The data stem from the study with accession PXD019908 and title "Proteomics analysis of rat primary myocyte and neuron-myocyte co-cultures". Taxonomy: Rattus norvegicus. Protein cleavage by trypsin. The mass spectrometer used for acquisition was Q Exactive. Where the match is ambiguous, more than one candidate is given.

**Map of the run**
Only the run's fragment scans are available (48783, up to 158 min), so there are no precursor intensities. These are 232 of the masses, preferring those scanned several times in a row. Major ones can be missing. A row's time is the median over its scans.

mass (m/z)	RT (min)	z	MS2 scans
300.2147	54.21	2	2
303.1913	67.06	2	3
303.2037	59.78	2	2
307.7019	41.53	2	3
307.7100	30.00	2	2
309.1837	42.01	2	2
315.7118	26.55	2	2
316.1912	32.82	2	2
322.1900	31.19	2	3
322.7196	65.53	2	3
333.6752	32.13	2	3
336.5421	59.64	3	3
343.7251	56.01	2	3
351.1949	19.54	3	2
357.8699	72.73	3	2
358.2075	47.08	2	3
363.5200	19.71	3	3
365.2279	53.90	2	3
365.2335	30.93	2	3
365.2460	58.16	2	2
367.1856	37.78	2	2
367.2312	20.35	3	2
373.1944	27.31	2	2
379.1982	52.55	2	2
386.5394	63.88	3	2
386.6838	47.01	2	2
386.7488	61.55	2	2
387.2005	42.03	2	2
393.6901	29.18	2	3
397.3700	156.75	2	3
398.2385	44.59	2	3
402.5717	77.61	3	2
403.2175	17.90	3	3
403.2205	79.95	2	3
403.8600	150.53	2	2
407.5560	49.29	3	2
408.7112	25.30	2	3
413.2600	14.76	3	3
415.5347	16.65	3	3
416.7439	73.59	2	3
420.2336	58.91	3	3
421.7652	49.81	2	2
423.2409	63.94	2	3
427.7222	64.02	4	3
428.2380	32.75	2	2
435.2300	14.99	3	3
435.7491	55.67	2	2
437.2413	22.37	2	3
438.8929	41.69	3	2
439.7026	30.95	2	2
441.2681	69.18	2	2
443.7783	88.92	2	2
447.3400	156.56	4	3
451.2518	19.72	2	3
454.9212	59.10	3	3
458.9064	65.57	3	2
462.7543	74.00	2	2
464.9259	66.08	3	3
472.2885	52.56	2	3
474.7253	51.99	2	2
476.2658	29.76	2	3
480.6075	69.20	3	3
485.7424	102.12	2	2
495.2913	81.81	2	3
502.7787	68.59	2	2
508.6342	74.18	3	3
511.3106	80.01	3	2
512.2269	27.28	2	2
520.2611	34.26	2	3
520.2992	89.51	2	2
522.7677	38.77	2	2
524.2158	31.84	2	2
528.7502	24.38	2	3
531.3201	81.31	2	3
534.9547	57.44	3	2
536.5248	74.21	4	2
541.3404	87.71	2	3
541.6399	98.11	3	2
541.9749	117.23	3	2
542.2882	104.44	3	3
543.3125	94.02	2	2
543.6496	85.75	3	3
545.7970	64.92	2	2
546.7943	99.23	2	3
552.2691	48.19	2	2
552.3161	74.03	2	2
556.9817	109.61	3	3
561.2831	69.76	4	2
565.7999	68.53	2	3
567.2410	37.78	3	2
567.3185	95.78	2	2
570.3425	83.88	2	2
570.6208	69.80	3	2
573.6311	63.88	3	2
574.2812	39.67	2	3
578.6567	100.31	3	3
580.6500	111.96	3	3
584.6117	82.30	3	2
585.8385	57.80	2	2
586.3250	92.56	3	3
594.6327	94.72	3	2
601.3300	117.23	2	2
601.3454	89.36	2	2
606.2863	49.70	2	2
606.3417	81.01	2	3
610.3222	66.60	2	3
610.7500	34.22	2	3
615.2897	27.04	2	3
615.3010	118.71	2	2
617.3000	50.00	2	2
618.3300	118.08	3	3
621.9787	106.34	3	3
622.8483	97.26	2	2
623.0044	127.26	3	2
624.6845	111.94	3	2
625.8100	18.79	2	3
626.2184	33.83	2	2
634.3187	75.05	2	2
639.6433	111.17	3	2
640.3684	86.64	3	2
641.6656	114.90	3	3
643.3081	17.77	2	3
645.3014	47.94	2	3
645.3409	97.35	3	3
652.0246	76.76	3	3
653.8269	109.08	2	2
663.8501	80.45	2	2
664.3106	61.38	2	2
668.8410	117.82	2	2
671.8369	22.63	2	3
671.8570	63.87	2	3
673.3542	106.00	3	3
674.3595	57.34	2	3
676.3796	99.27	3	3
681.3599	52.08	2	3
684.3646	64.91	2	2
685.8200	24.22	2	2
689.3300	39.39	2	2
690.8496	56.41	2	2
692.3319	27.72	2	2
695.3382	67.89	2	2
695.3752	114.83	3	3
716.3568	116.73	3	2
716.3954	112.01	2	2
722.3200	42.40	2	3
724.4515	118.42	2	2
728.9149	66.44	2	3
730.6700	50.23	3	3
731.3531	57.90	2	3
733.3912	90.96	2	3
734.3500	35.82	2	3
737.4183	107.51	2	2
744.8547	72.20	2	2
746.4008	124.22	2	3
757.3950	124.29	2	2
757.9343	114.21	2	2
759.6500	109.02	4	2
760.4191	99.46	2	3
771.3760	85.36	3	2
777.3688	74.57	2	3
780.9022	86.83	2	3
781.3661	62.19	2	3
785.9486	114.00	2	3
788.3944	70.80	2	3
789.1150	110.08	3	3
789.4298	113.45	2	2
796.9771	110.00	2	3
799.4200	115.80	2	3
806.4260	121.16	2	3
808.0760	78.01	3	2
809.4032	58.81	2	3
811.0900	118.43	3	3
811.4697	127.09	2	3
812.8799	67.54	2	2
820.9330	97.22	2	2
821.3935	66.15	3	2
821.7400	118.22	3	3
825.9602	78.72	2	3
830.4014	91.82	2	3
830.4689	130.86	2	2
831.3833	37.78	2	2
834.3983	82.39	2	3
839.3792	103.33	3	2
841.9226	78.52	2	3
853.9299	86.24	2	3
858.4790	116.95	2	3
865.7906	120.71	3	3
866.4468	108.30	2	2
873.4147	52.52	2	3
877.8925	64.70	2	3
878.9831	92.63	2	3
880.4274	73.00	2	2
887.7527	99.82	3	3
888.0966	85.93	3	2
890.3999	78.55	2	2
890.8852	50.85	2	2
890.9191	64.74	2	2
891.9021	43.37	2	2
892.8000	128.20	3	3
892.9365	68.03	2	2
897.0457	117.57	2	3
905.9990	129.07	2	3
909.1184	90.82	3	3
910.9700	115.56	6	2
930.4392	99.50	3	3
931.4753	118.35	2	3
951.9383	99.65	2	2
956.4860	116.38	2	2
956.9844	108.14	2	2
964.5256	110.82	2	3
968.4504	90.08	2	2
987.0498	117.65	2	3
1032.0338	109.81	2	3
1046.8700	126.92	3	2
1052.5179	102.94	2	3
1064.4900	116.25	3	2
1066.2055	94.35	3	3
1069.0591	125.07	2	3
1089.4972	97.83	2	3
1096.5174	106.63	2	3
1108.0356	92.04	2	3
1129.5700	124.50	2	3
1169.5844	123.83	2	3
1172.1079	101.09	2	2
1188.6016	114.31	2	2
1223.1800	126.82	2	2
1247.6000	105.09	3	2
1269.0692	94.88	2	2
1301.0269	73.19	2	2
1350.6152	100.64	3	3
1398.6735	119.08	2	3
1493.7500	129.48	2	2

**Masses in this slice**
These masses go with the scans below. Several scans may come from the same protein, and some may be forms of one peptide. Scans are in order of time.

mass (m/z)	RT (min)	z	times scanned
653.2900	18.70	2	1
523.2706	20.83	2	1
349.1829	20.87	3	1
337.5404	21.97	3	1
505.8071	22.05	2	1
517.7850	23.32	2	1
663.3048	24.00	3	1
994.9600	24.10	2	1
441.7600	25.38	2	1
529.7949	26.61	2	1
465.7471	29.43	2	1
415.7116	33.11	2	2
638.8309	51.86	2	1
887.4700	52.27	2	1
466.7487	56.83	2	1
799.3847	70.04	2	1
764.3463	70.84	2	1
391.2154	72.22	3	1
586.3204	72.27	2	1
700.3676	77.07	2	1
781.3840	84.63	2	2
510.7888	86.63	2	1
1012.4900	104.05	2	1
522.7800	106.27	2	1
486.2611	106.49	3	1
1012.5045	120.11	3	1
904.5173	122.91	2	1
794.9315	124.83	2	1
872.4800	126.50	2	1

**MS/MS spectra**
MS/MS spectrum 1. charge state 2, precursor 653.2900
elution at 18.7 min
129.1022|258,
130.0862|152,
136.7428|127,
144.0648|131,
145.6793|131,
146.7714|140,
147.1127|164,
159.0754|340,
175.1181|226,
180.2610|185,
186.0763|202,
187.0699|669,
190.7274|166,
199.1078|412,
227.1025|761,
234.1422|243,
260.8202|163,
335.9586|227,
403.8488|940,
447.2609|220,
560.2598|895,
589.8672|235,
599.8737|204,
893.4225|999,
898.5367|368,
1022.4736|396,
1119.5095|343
Fragment matches: y1 +K (147.1127), y2 +S (234.1422), y8 (893.4225), y9 +E (1022.4736), y10 +P (1119.5095), y10++ (560.2598), b2 +GE (187.0699), y1-H2O (129.1022), y1-NH3 (130.0862), a2 (159.0754), int EP-CO (199.1078), int EP (227.1025)
Hits:
1. GEPESGEKEESK (90%)
Protein: Heterochromatin protein 1-binding protein 3 (Hp1bp3, Q6P747)

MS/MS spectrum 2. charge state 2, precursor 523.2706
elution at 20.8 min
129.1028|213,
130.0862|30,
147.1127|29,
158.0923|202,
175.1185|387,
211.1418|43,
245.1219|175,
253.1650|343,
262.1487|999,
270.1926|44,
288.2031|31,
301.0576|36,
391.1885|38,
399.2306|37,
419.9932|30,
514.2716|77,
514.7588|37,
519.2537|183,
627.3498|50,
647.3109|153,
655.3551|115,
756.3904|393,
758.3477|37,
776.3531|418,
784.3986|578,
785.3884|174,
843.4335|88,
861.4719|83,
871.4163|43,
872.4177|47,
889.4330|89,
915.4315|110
Fragment matches: y1 +R (175.1185), y2 +S (262.1487), y3 +E (391.1885), y5 +GA (519.2537), y6 +Q (647.3109), y7 +E (776.3531), b2 +LR (270.1926), b3 +E (399.2306), b6 +QGA (655.3551), b7 +E (784.3986), b8 +S (871.4163), y1-NH3 (158.0923), y2-NH3 (245.1219), y7-H2O (758.3477), y8-NH3 (915.4315), b2-NH3 (253.1650), a8 (843.4335), parent-H2O++ (514.2716), parent-NH3++ (514.7588), b8 isotope (872.4177)
Hits:
1. LREQGAESR (99%)
Protein: Lamina-associated polypeptide 2, isoform beta (Tmpo, Q62733)

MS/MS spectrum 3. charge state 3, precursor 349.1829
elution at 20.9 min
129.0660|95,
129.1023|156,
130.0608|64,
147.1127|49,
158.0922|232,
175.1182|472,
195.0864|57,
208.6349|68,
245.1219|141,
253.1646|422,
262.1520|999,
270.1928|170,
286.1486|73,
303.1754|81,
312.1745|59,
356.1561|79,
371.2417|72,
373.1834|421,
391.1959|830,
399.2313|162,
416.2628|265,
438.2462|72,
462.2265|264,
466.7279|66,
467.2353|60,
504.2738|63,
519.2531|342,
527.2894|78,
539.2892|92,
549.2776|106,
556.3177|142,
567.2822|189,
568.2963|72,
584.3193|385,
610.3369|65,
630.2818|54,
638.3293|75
Same neutral mass as scan 2, at another charge and at about the same time. Recurring here: scan 2's b2, b3, y1, y2, y3 and y5.
Fragment matches: y1 +R (175.1182), y2 +S (262.1520), y3 +E (391.1959), y4 +A (462.2265), y5 +G (519.2531), y8++ +REQ (466.7279), b2 +LR (270.1928), b3 +E (399.2313), b4 +Q (527.2894), b5 +G (584.3193), y1-NH3 (158.0922), y2-NH3 (245.1219), y3-H2O (373.1834), y6-NH3 (630.2818), b2-NH3 (253.1646), b5-NH3 (567.2822), b6-NH3 (638.3293), a3 (371.2417), a5 (556.3177), int GA (129.0660), int RE (286.1486)
Hits:
1. LREQGAESR (99%)
Protein: Lamina-associated polypeptide 2, isoform beta (Tmpo, Q62733)

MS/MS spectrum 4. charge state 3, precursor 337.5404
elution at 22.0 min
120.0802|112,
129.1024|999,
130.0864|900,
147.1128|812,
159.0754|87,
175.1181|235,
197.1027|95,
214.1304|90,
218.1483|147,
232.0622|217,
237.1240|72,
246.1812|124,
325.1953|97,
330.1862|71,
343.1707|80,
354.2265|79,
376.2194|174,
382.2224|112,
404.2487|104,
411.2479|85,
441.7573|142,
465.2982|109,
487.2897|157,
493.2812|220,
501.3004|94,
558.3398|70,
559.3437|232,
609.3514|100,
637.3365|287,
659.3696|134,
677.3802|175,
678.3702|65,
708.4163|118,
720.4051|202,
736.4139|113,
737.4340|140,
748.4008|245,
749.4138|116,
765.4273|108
Fragment matches: y1 +K (147.1128), y2 +V (246.1812), y4 +SA (404.2487), y5 +P (501.3004), y9++ (441.7573), b8 (765.4273), y1-H2O (129.1024), y1-NH3 (130.0864), b3-NH3 (325.1953), b5-NH3 (493.2812), b7-NH3 (677.3802), b8-NH3 (748.4008), a8 (737.4340), int SA (159.0754), int GR (214.1304)
Hits:
1. KGRPAPSAVK (99%)
Protein: Heterochromatin protein 1-binding protein 3 (Hp1bp3, Q6P747)

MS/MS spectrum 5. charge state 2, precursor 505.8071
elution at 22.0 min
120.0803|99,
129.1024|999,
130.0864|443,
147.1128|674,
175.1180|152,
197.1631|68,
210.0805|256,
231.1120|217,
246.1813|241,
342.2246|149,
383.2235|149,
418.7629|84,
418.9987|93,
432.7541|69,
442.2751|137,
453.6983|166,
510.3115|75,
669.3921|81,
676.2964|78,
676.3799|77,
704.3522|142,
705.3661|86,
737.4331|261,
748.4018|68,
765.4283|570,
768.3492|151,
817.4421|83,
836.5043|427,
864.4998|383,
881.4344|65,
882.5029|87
Same neutral mass as scan 4, in a different charge state and at about the same time. Shared peaks include scan 4's b8, y1 and y2.
Fragment matches: y1 +K (147.1128), y2 +V (246.1813), y7 (669.3921), y9 +GR (882.5029), b3 +KGR (342.2246), b5 +PA (510.3115), b8 +PSA (765.4283), b8++ (383.2235), b9 +V (864.4998), b9++ (432.7541), y1-H2O (129.1024), y1-NH3 (130.0864), b7-H2O (676.3799), b8-NH3 (748.4018), a9 (836.5043)
Hits:
1. KGRPAPSAVK (99%)
Protein: Heterochromatin protein 1-binding protein 3 (Hp1bp3, Q6P747)

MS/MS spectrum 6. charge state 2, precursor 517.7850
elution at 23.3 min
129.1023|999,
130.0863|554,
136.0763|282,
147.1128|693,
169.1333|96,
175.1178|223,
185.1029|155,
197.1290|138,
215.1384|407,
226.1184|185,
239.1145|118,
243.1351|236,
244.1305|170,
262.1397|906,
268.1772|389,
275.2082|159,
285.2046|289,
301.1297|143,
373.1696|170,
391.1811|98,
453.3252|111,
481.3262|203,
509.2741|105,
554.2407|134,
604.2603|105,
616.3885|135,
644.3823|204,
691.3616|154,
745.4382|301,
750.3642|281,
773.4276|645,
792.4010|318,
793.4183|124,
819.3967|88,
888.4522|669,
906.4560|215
Fragment matches: y1 +K (147.1128), y2 +D (262.1397), y3 +E (391.1811), y4 +Y (554.2407), y6 +PV (750.3642), y7 +R (906.4560), b2 +KR (285.2046), b4 +PV (481.3262), b5 +Y (644.3823), b6 +E (773.4276), b7 +D (888.4522), y1-H2O (129.1023), y1-NH3 (130.0863), y2-H2O (244.1305), y3-H2O (373.1696), b2-NH3 (268.1772), a4 (453.3252), a5 (616.3885), a6 (745.4382), parent-NH3++ (509.2741), int PV-CO (169.1333), int PV (197.1290), int PVYED (604.2603), Imm-Y (136.0763)
Hits:
1. KRPVYEDK (99%)
Protein: Eukaryotic translation initiation factor 5B (Eif5b, B2GUV7)

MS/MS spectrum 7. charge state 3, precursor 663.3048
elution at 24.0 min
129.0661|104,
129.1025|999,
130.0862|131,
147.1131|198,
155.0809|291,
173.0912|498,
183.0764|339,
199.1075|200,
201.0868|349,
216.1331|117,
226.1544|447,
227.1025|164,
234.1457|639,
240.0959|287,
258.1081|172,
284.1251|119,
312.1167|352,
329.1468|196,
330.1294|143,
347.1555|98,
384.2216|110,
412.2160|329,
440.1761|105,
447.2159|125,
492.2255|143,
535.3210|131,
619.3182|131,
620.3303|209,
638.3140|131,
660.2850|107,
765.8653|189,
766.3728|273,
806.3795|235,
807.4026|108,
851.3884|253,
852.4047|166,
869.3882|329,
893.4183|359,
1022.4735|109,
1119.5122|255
Compared with scan 1, the neutral mass is about 682.33 Da heavier. Shared peaks include that scan's y1, y2, y8, y9 and y10. Shifted by that mass: that scan's b2 to 869.3882 (b8 here).
Fragment matches: y1 +K (147.1131), y2 +S (234.1457), y4 +EE (492.2255), y5 +K (620.3303), y7 +GE (806.3795), y8 +S (893.4183), y8++ (447.2159), y9 +E (1022.4735), y10 +P (1119.5122), y14++ (765.8653), b2 +EA (201.0868), b3 +E (330.1294), b8 (869.3882), y1-H2O (129.1025), y1-NH3 (130.0862), y2-H2O (216.1331), b2-H2O (183.0764), b3-H2O (312.1167), b4-H2O (440.1761), b8-H2O (851.3884), a2 (173.0912), int EP-CO (199.1075), int PK (226.1544), int EP (227.1025), int EQ-H2O (240.0959), int EQ (258.1081), int GEP (284.1251), int AEQ (329.1468), int PKGE (412.2160), int PKGEPE (638.3140), y14++ isotope (766.3728)
Hits:
1. EAEQPKGEPESGEKEESK (99%)
Protein: Heterochromatin protein 1-binding protein 3 (Hp1bp3, Q6P747)

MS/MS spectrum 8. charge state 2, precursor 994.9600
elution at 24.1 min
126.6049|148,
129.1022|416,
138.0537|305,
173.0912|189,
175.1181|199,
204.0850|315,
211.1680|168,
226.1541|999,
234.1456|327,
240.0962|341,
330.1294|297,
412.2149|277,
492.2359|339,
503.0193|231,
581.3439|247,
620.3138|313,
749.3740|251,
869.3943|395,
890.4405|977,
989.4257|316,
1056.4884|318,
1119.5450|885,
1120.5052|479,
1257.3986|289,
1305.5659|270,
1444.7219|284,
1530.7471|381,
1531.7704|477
Fragment matches: y2 +SK (234.1456), y4 +EE (492.2359), y5 +K (620.3138), y6 +E (749.3740), y12 (1305.5659), y14 +PK (1530.7471), b3 +EAE (330.1294), b8 (869.3943), y1-H2O (129.1022), a2 (173.0912)
Hits:
1. EAEQPKGEPESGEKEESK at M+1 (90%)
Protein: Heterochromatin protein 1-binding protein 3 (Hp1bp3, Q6P747)

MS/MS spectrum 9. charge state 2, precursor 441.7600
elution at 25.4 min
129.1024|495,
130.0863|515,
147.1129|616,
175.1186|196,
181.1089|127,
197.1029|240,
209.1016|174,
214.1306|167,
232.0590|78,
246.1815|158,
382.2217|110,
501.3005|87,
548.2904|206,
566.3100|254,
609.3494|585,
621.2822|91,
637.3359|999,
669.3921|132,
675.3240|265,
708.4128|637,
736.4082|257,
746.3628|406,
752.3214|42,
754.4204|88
Compared with scan 4, this peptide measures about 128.09 Da lighter. Shared peaks include scan 4's y1, y2 and y5. Moved by the same mass: scan 4's b8 to 637.3359 (b7 here).
Fragment matches: y1 +K (147.1129), y2 +V (246.1815), y5 +PSA (501.3005), y7 +PA (669.3921), b2 +GR (214.1306), b4 +PA (382.2217), b6 +PS (566.3100), b7 +A (637.3359), b8 +V (736.4082), y1-H2O (129.1024), y1-NH3 (130.0863), b2-NH3 (197.1029), b6-H2O (548.2904), a7 (609.3494), a8 (708.4128)
Hits:
1. GRPAPSAVK (99%)
Protein: Heterochromatin protein 1-binding protein 3 (Hp1bp3, Q6P747)

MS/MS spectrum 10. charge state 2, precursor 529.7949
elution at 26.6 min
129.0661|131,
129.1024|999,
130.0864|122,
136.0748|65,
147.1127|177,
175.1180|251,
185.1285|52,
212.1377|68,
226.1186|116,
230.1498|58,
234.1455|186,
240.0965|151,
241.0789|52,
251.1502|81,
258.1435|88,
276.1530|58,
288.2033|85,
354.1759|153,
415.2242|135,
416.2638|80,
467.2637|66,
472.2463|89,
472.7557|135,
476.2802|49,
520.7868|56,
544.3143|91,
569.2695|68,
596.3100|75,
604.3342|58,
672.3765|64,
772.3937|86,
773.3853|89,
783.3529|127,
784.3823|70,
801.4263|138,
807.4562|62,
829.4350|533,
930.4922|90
Fragment matches: y1 +K (147.1127), y2 +S (234.1455), y5 +QLE (604.3342), y7 +PQ (829.4350), y7++ (415.2242), y8 +T (930.4922), b2 +KT (230.1498), y1-H2O (129.1024), y1-NH3 (130.0864), b2-H2O (212.1377), parent-H2O++ (520.7868), int PQQ (354.1759), int PQQL (467.2637)
Hits:
1. KTPQQLESK (99%)
Protein: Eukaryotic translation initiation factor 5B (Eif5b, B2GUV7)

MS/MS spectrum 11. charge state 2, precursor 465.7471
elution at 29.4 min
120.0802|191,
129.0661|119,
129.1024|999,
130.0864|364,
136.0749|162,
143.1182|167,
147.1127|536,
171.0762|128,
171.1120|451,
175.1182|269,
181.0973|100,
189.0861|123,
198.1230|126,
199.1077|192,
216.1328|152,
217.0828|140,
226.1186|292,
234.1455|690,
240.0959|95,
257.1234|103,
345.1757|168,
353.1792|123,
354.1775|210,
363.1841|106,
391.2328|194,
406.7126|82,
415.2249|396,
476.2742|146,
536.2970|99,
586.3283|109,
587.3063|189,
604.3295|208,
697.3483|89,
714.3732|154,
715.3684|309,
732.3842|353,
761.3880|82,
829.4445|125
Against scan 10, this peptide measures about 128.10 Da lighter. Recurring here: that scan's y1, y2, y5, y7 and y7++.
Fragment matches: y1 +K (147.1127), y2 +S (234.1455), y3 +E (363.1841), y4 +L (476.2742), y5 +Q (604.3295), y6 +Q (732.3842), y7 +P (829.4445), y7++ (415.2249), b2 +TP (199.1077), b6 (697.3483), y1-H2O (129.1024), y1-NH3 (130.0864), y2-H2O (216.1328), y3-H2O (345.1757), y5-H2O (586.3283), y5-NH3 (587.3063), y6-H2O (714.3732), y6-NH3 (715.3684), y7-NH3++ (406.7126), b2-H2O (181.0973), a2 (171.1120), int ES-CO (189.0861), int PQ-CO (198.1230), int ES (217.0828), int PQ (226.1186), int QQ (257.1234), int PQQ (354.1775)
Hits:
1. TPQQLESK (99%)
Protein: Eukaryotic translation initiation factor 5B (Eif5b, B2GUV7)

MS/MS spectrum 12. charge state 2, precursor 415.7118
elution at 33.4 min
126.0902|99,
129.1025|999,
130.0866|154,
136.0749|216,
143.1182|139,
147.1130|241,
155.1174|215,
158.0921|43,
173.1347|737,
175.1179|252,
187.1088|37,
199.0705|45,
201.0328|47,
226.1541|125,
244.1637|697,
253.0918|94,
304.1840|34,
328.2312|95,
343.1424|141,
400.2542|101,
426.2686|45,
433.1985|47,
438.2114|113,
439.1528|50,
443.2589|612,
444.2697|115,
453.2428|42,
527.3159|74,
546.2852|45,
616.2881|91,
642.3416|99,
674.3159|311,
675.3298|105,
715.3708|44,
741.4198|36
Fragment matches: nothing assigned
Hits: no reliable match

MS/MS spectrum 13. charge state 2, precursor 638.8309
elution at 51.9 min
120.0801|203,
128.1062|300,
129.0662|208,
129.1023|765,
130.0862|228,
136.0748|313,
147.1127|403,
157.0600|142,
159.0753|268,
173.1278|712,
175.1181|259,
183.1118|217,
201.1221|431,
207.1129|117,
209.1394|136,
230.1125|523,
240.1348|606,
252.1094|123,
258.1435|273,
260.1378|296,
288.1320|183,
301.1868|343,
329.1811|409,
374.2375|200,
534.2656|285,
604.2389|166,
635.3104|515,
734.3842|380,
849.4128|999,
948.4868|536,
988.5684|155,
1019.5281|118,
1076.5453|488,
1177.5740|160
Fragment matches: y1 +K (147.1127), y4 +GAV (374.2375), y5 +C(+57.02) (534.2656), y6 +T (635.3104), y7 +V (734.3842), y8 +D (849.4128), y9 +V (948.4868), y10 +A (1019.5281), y11 +G (1076.5453), y12 +T (1177.5740), b2 +VT (201.1221), b3 +G (258.1435), b4 +A (329.1811), y1-H2O (129.1023), y1-NH3 (130.0862), b2-H2O (183.1118), b3-H2O (240.1348), a2 (173.1278), a4 (301.1868), int GA (129.0662), int TG (159.0753), int TGA (230.1125)
Hits:
1. VTGAVDVTC(+57.02)GAVK (99%)
Protein: Perilipin (Plin3, A0A8I6A147)

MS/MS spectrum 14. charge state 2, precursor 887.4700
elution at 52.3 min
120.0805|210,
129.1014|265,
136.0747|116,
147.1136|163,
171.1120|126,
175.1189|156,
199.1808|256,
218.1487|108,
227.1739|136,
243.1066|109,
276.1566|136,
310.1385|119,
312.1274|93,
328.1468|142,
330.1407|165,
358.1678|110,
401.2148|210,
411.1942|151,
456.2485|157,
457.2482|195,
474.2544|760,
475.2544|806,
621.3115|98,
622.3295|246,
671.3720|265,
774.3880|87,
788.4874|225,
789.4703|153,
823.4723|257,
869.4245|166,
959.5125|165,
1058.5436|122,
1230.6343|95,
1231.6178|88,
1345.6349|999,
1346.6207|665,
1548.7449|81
Fragment matches: y1 +K (147.1136), y2 +A (218.1487), y6 (671.3720), y8 +C(+57.02)K (959.5125), y11 +TAV (1230.6343), y14++ +SET (774.3880), b2 +LI (227.1739), y1-H2O (129.1014), a2 (199.1808)
Hits:
1. LISETTAVC(+57.02)KPEQVAK (90%)
Protein: 3-dehydrosphinganine reductase (Kdsr, A0A8I6AMK1)

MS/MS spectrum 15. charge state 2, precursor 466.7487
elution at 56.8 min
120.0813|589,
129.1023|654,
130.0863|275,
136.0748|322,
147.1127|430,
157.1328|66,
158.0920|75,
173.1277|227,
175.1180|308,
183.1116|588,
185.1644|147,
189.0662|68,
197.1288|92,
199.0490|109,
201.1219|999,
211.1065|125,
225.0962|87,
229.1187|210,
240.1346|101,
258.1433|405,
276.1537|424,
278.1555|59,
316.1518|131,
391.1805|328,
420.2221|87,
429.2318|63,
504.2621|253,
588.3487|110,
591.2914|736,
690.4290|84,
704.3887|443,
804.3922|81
Fragment matches: y1 +K (147.1127), y2 +E (276.1537), y3 +D (391.1805), y4 +L (504.2621), y5 +S (591.2914), y6 +L (704.3887), b2 +EV (229.1187), b4 +LS (429.2318), y1-H2O (129.1023), y1-NH3 (130.0863), y2-H2O (258.1433), b2-H2O (211.1065), a2 (201.1219)
Hits:
1. EVLSLDEK (99%)
Protein: Glutamine--fructose-6-phosphate aminotransferase [isomerizing] 2 (Gfpt2, Q4KMC4)

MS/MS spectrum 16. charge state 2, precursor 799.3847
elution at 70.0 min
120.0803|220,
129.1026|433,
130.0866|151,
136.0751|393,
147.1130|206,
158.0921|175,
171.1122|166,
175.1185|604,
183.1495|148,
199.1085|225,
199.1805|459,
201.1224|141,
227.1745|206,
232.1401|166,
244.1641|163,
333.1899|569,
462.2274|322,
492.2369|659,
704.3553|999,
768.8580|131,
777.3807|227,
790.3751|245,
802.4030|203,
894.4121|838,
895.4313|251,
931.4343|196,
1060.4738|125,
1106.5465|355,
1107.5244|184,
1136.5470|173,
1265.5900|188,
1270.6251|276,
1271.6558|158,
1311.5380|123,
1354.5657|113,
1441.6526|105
Fragment matches: y1 +R (175.1185), y2 +G (232.1401), y8 (802.4030), y12 (1270.6251), b2 +TP (199.1085), y1-NH3 (158.0921), a2 (171.1122), parent-H2O++ (790.3751)
Hits:
1. TPEPLEEGLAEEAGR (99%)
Protein: Capping protein regulator and myosin 1 linker 1 (Carmil1, A0A8I6A2B1)

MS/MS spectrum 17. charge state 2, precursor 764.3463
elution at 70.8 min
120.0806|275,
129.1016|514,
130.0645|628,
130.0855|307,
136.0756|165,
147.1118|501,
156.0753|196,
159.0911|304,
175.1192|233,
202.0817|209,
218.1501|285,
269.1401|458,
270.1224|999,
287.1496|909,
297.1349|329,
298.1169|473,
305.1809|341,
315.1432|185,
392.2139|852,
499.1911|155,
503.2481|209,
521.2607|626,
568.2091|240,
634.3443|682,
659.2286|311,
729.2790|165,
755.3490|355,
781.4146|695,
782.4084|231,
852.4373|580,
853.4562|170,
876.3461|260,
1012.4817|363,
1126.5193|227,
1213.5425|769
Fragment matches: y1 +K (147.1118), y2 +A (218.1501), y3 +S (305.1809), y4 +S (392.2139), y5 +E (521.2607), y6 +L (634.3443), y7 +F (781.4146), y8 +A (852.4373), y9 +C(+57.02) (1012.4817), y10 +N (1126.5193), y11 +S (1213.5425), b2 +QW (315.1432), y1-H2O (129.1016), y1-NH3 (130.0855), y5-H2O (503.2481), b2-H2O (297.1349), b2-NH3 (298.1169), b4-NH3 (499.1911), b5-NH3 (659.2286), b6-H2O (729.2790), b7-H2O (876.3461), a2 (287.1496), parent-H2O++ (755.3490), int SN (202.0817), Imm-F (120.0806), Imm-W (159.0911)
Hits:
1. QWSNC(+57.02)AFLESSAK (99%)
Protein: Ras-related protein Rap-1b (Rap1b, Q62636)

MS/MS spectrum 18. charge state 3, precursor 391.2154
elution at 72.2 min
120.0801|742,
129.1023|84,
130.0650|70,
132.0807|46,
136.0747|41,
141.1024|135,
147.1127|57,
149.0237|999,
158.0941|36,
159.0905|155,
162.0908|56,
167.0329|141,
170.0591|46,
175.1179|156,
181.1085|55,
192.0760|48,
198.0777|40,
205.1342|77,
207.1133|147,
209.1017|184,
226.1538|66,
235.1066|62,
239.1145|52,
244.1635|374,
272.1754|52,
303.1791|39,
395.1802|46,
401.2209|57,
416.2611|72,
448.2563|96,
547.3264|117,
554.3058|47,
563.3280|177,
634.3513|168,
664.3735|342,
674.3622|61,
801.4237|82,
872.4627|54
Fragment matches: y1 +R (175.1179), y2 +Q (303.1791), y3 +L (416.2611), y4 +F (563.3280), y5 +T (664.3735), y6 +H (801.4237), y6++ (401.2209), y7 +A (872.4627), y1-NH3 (158.0941), a2 (272.1754), int WAH (395.1802), Imm-F (120.0801), Imm-W (159.0905)
Hits:
1. LWAHTFLQR (99%)
Protein: Integrin alpha-8 (Itga8, F7F1E3)

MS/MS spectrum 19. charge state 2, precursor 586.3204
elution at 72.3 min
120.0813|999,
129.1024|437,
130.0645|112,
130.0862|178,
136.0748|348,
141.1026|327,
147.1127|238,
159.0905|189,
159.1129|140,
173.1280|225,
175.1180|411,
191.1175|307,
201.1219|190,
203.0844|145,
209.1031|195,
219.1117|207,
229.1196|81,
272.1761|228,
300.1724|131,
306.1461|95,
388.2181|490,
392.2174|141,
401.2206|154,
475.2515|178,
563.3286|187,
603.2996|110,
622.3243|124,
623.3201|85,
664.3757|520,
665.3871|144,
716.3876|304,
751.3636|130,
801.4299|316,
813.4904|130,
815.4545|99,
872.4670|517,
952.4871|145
Same neutral mass as scan 18, in a different charge state and at about the same time. Shared peaks include scan 18's y1, y4, y5, y6, y6++ and y7.
Fragment matches: y1 +R (175.1180), y4 +FLQ (563.3286), y5 +T (664.3757), y6 +H (801.4299), y6++ (401.2206), y7 +A (872.4670), b2 +LW (300.1724), y6-H2O++ (392.2174), a2 (272.1761), int AH (209.1031), Imm-F (120.0813), Imm-W (159.0905)
Hits:
1. LWAHTFLQR (99%)
Protein: Integrin alpha-8 (Itga8, F7F1E3)

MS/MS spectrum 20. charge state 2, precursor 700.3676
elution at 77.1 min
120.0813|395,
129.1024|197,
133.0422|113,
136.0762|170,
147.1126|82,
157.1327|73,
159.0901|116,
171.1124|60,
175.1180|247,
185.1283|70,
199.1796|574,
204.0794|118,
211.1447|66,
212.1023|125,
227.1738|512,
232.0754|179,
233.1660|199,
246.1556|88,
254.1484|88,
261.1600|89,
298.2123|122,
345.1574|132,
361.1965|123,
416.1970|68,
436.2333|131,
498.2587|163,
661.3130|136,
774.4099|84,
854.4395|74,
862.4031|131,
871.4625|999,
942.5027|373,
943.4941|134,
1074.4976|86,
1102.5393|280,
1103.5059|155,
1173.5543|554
Fragment matches: y1 +R (175.1180), y2 +W (361.1965), y3 +H (498.2587), y4 +Y (661.3130), y5 +L (774.4099), y6 +P (871.4625), y6++ (436.2333), y7 +A (942.5027), y8 +C(+57.02) (1102.5393), y9 +A (1173.5543), b2 +IL (227.1738), b3 +A (298.2123), y6-NH3 (854.4395), a2 (199.1796), int LA-CO (157.1327), int LA (185.1283), int AC(+57.02)-CO (204.0794), int PL (211.1447), int AC(+57.02) (232.0754), int LAC(+57.02) (345.1574), int LAC(+57.02)A (416.1970), Imm-C(cam) (133.0422), Imm-Y (136.0762), Imm-W (159.0901)
Hits:
1. ILAC(+57.02)APLYHWR (99%)
Protein: Integrin subunit alpha V (Itgav, F1LZX9)

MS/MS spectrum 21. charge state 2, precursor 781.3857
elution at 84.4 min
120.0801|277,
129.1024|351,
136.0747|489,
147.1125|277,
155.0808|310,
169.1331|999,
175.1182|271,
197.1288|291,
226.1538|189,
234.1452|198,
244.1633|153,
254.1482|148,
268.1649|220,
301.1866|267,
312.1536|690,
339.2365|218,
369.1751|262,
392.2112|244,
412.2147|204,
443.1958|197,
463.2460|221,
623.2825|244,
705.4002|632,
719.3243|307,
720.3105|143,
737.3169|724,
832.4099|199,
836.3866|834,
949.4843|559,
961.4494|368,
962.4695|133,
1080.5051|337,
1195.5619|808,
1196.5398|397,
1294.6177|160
Fragment matches: y1 +K (147.1125), y2 +S (234.1452), y4 +GT (392.2112), y5 +A (463.2460), y6 +C(+57.02) (623.2825), y7 +N (737.3169), y8 +V (836.3866), y9 +L (949.4843), y10 +M (1080.5051), y11 +D (1195.5619), y12 +V (1294.6177), b3 +LGP (268.1649), y1-H2O (129.1024), y7-H2O (719.3243), y7-NH3 (720.3105), int GP (155.0808), int PV-CO (169.1331), int PV (197.1288), int GPV (254.1482), int PVD (312.1536), int GPVD (369.1751), int PVDM (443.1958)
Hits:
1. LGPVDMLVNC(+57.02)AGTSK (99%)
Protein: 3-dehydrosphinganine reductase (Kdsr, A0A8I6AMK1)

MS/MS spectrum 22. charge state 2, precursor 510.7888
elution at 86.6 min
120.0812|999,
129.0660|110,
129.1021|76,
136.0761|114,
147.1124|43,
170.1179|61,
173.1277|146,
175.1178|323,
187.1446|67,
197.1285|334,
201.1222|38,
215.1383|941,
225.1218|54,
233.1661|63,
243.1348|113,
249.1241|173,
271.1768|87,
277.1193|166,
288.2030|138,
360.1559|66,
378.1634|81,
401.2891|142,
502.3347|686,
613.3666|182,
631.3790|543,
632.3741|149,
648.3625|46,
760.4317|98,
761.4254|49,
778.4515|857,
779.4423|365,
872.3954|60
Fragment matches: y1 +R (175.1178), y2 +I (288.2030), y3 +L (401.2891), y4 +T (502.3347), y5 +E (631.3790), y6 +F (778.4515), b2 +EI (243.1348), y2-NH3 (271.1768), y5-H2O (613.3666), y6-H2O (760.4317), y6-NH3 (761.4254), b2-H2O (225.1218), a2 (215.1383), int FE-CO (249.1241), int FE (277.1193), Imm-F (120.0812)
Hits:
1. EIFETLIR (99%)
Protein: Glutamine--fructose-6-phosphate aminotransferase [isomerizing] 2 (Gfpt2, Q4KMC4)

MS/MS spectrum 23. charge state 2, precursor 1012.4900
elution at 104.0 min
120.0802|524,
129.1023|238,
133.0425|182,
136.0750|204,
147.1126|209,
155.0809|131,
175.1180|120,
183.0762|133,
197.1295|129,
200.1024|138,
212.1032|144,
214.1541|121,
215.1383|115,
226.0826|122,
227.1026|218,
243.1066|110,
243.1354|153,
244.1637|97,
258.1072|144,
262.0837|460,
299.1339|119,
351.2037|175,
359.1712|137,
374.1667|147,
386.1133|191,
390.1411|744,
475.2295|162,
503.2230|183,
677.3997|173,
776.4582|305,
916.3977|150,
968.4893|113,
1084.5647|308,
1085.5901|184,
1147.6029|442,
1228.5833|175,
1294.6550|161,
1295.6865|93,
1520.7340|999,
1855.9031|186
Fragment matches: y1 +R (175.1180), y11 (1294.6550), y13 +PE (1520.7340), b2 +TC(+57.02) (262.0837), b3 +Q (390.1411), b4 +I (503.2230), a4 (475.2295), int PE (227.1026), int PEF (374.1667), Imm-F (120.0802), Imm-C(cam) (133.0425)
Hits:
1. TC(+57.02)QIPEFPTPVAC(+57.02)FSLR at M+1 (90%)
Protein: Integrin alpha-8 (Itga8, F7F1E3)

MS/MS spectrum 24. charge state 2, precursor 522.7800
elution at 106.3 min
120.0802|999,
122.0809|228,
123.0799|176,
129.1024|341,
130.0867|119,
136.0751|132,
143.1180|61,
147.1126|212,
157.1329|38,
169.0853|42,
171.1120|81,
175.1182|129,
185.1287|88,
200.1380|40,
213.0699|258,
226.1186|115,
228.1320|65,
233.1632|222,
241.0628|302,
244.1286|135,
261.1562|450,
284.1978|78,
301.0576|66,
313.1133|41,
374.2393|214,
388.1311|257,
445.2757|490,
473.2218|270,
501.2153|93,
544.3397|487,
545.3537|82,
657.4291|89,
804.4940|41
Fragment matches: y1 +K (147.1126), y2 +N (261.1562), y3 +L (374.2393), y4 +A (445.2757), y5 +V (544.3397), y6 +I (657.4291), y7 +F (804.4940), b2 +C(+39.99)P (241.0628), b3 +F (388.1311), b4 +I (501.2153), y1-H2O (129.1024), y1-NH3 (130.0867), y2-NH3 (244.1286), a2 (213.0699), a4 (473.2218), int VA-CO (143.1180), int AL-CO (157.1329), int VA (171.1120), int AL (185.1287), int LN-CO (200.1380), int LN (228.1320), int IVA (284.1978), Imm-F (120.0802)
Hits:
1. C(+39.99)PFIVALNK (75%)
Protein: Eukaryotic translation initiation factor 5B (Eif5b, B2GUV7), if the peptide is right

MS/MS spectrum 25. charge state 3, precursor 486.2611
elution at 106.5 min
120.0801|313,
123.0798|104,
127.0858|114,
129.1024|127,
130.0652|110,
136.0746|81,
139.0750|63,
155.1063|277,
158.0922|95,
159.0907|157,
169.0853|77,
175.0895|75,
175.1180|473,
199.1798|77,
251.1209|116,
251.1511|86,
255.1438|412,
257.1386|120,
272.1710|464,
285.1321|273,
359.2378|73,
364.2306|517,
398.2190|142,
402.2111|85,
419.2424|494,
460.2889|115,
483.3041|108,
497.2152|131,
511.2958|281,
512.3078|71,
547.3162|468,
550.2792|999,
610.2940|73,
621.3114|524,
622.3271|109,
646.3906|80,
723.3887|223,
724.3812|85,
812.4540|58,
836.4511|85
Fragment matches: y1 +R (175.1180), y2 +P (272.1710), y3 +F (419.2424), y4 +M (550.2792), y5 +A (621.3114), b3 +LLH (364.2306), b4 +F (511.2958), b6 +PD (723.3887), b7 +L (836.4511), y1-NH3 (158.0922), y2-NH3 (255.1438), y3-NH3 (402.2111), a2 (199.1798), a4 (483.3041), int LH (251.1511), int HF-CO (257.1386), int HF (285.1321), int LHF (398.2190), int HFPD (497.2152), Imm-F (120.0801)
Hits:
1. LLHFPDLAMFPR (99%)
Protein: Leucine rich repeat containing 32 (Lrrc32, A0ABK0M039)

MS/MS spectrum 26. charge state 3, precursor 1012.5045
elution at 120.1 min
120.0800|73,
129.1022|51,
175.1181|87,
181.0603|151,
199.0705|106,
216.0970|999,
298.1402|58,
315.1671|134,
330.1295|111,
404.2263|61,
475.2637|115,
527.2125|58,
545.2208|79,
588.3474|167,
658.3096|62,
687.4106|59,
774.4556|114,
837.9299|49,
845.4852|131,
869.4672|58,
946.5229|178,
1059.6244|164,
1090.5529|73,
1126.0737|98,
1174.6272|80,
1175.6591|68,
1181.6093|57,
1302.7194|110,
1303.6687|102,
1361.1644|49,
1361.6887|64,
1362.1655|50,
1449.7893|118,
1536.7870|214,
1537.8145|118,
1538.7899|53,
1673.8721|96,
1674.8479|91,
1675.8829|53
Fragment matches: y1 +R (175.1181), y3 +QT (404.2263), y4 +A (475.2637), y5 +L (588.3474), y6 +V (687.4106), y7 +S (774.4556), y8 +A (845.4852), y9 +T (946.5229), y10 +L (1059.6244), y11 +D (1174.6272), y12 +Q (1302.7194), y13 +F (1449.7893), y14 +S (1536.7870), y15 +H (1673.8721), y24++ (1303.6687), y25++ +D (1361.1644), b2 +SQ (216.0970), b3 +V (315.1671), b5 +DD (545.2208), b6 +L (658.3096), b2-NH3 (199.0705), b3-NH3 (298.1402), b5-H2O (527.2125), int VDD (330.1295), Imm-F (120.0800)
Hits:
1. SQVDDLQATFSGIHSFQDLTASVLAQTR (99%)
Protein: Perilipin (Plin3, A0A8I6A147)

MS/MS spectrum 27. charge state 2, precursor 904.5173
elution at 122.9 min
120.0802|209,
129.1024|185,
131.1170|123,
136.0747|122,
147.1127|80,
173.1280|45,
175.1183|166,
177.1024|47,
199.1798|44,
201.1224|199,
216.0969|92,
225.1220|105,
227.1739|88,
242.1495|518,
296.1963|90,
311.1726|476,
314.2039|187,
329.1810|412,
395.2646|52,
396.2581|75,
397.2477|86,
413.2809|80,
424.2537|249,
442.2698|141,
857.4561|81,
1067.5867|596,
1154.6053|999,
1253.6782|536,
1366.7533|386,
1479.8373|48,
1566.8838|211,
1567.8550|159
Fragment matches: y1 +R (175.1183), y7 (857.4561), y9 +PL (1067.5867), y10 +S (1154.6053), y11 +V (1253.6782), y12 +L (1366.7533), y13 +I (1479.8373), y14 +S (1566.8838), b2 +LQ (242.1495), b3 +S (329.1810), b4 +I (442.2698), b2-NH3 (225.1220), b3-H2O (311.1726), b4-H2O (424.2537), int SI-CO (173.1280), int IL-CO (199.1798), int SI (201.1224), int QS (216.0969), int IL (227.1739), int SIL-H2O (296.1963), int SIL (314.2039), Imm-F (120.0802), Imm-Y (136.0747)
Hits:
1. LQSILVSPLSFYTALR (99%)
Protein: Leucine rich repeat containing 32 (Lrrc32, A0ABK0M039)

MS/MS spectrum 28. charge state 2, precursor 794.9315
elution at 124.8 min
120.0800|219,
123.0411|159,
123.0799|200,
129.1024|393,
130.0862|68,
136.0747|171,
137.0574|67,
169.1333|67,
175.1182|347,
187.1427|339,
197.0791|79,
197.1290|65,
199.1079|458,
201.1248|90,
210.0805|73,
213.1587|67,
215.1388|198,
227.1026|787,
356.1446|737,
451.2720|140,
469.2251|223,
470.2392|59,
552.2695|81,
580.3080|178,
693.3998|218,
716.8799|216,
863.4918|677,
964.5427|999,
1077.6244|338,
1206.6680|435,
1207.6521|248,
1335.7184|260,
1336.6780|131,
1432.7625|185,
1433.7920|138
Fragment matches: y1 +R (175.1182), y3 +YL (451.2720), y4 +E (580.3080), y5 +L (693.3998), y7 +GL (863.4918), y8 +T (964.5427), y9 +L (1077.6244), y10 +E (1206.6680), y11 +E (1335.7184), y12 +P (1432.7625), y12++ (716.8799), a2 (129.1024), int VP-CO (169.1333), int LT-CO (187.1427), int VP (197.1290), int PE-CO (199.1079), int LT (215.1388), int PE (227.1026), int PEE (356.1446), int PEEL (469.2251), Imm-Y (136.0747)
Hits:
1. GVPEELTGLLEYLR (99%)
Protein: Transient receptor potential cation channel subfamily V member 2 (Trpv2, Q9WUD2)

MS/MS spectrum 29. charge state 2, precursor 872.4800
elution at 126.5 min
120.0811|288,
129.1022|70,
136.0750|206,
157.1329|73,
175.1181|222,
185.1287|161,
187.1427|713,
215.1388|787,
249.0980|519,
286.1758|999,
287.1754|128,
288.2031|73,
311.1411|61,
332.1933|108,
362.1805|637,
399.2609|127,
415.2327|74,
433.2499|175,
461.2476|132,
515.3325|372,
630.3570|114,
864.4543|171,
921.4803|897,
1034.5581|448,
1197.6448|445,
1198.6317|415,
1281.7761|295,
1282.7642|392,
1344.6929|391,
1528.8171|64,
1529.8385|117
Fragment matches: y1 +R (175.1181), y2 +I (288.2031), y4 +NI (515.3325), y5 +D (630.3570), y7 +SF (864.4543), y8 +G (921.4803), y8++ (461.2476), y9 +L (1034.5581), y11 +FY (1344.6929), y13 +AL (1528.8171), b2 +TI (215.1388), b3 +A (286.1758), b4 +L (399.2609), a2 (187.1427), int IA-CO (157.1329), int IA (185.1287), int FY (311.1411), Imm-F (120.0811), Imm-Y (136.0750)
Hits:
1. TIALFYLGSFDNIIR at M+1 (99%)
Protein: 3-dehydrosphinganine reductase (Kdsr, A0A8I6AMK1)

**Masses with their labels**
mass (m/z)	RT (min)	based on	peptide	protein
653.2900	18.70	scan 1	GEPESGEKEESK	Hp1bp3
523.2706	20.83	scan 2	LREQGAESR	Tmpo
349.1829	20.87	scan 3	LREQGAESR	Tmpo
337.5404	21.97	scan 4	KGRPAPSAVK	Hp1bp3
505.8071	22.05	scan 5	KGRPAPSAVK	Hp1bp3
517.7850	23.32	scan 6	KRPVYEDK	Eif5b
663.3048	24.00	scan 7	EAEQPKGEPESGEKEESK	Hp1bp3
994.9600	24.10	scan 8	EAEQPKGEPESGEKEESK at M+1	Hp1bp3
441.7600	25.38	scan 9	GRPAPSAVK	Hp1bp3
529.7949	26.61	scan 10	KTPQQLESK	Eif5b
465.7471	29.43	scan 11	TPQQLESK	Eif5b
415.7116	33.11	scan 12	unassigned	-
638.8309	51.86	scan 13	VTGAVDVTC(+57.02)GAVK	Plin3
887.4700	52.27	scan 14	LISETTAVC(+57.02)KPEQVAK	Kdsr
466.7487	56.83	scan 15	EVLSLDEK	Gfpt2
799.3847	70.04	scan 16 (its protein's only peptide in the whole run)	TPEPLEEGLAEEAGR	Carmil1 (rests on one peptide)
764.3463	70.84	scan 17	QWSNC(+57.02)AFLESSAK	Rap1b
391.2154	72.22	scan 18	LWAHTFLQR	Itga8
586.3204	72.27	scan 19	LWAHTFLQR	Itga8
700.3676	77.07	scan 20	ILAC(+57.02)APLYHWR	Itgav
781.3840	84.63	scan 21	LGPVDMLVNC(+57.02)AGTSK	Kdsr
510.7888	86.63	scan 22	EIFETLIR	Gfpt2
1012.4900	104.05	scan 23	TC(+57.02)QIPEFPTPVAC(+57.02)FSLR at M+1	Itga8
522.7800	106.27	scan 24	C(+39.99)PFIVALNK (uncertain)	Eif5b, if the peptide is right
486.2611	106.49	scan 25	LLHFPDLAMFPR	Lrrc32
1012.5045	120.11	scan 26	SQVDDLQATFSGIHSFQDLTASVLAQTR	Plin3
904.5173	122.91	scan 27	LQSILVSPLSFYTALR	Lrrc32
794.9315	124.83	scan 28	GVPEELTGLLEYLR	Trpv2
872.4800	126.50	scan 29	TIALFYLGSFDNIIR at M+1	Kdsr

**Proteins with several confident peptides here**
- Scans 1, 4, 5, 7, 8 and 9: 4 peptides of Heterochromatin protein 1-binding protein 3 (Hp1bp3, Q6P747). These scans cover residues 92-109 and 507-516 of its 553 residues.
- Scans 6, 10 and 11: 3 peptides of Eukaryotic translation initiation factor 5B (Eif5b, B2GUV7). These scans cover residues 441-448 and 452-460 of its 1216 residues. Scan 24 may belong here too.
- Scans 13 and 26: 2 peptides of Perilipin (Plin3, A0A8I6A147). These scans cover residues 157-169 and 374-401 of its 443 residues.
- Scans 14, 21 and 29: 3 peptides of 3-dehydrosphinganine reductase (Kdsr, A0A8I6AMK1). These scans cover residues 112-126, 237-252 and 337-351 of its 367 residues.
- Scans 15 and 22: 2 peptides of Glutamine--fructose-6-phosphate aminotransferase [isomerizing] 2 (Gfpt2, Q4KMC4). These scans cover residues 18-25 and 520-527 of its 682 residues.
- Scans 18, 19 and 23: 2 peptides of Integrin alpha-8 (Itga8, F7F1E3). These scans cover residues 529-545 and 976-984 of its 1086 residues.
- Scans 25 and 27: 2 peptides of Leucine rich repeat containing 32 (Lrrc32, A0ABK0M039). These scans cover residues 122-137 and 316-327 of its 723 residues.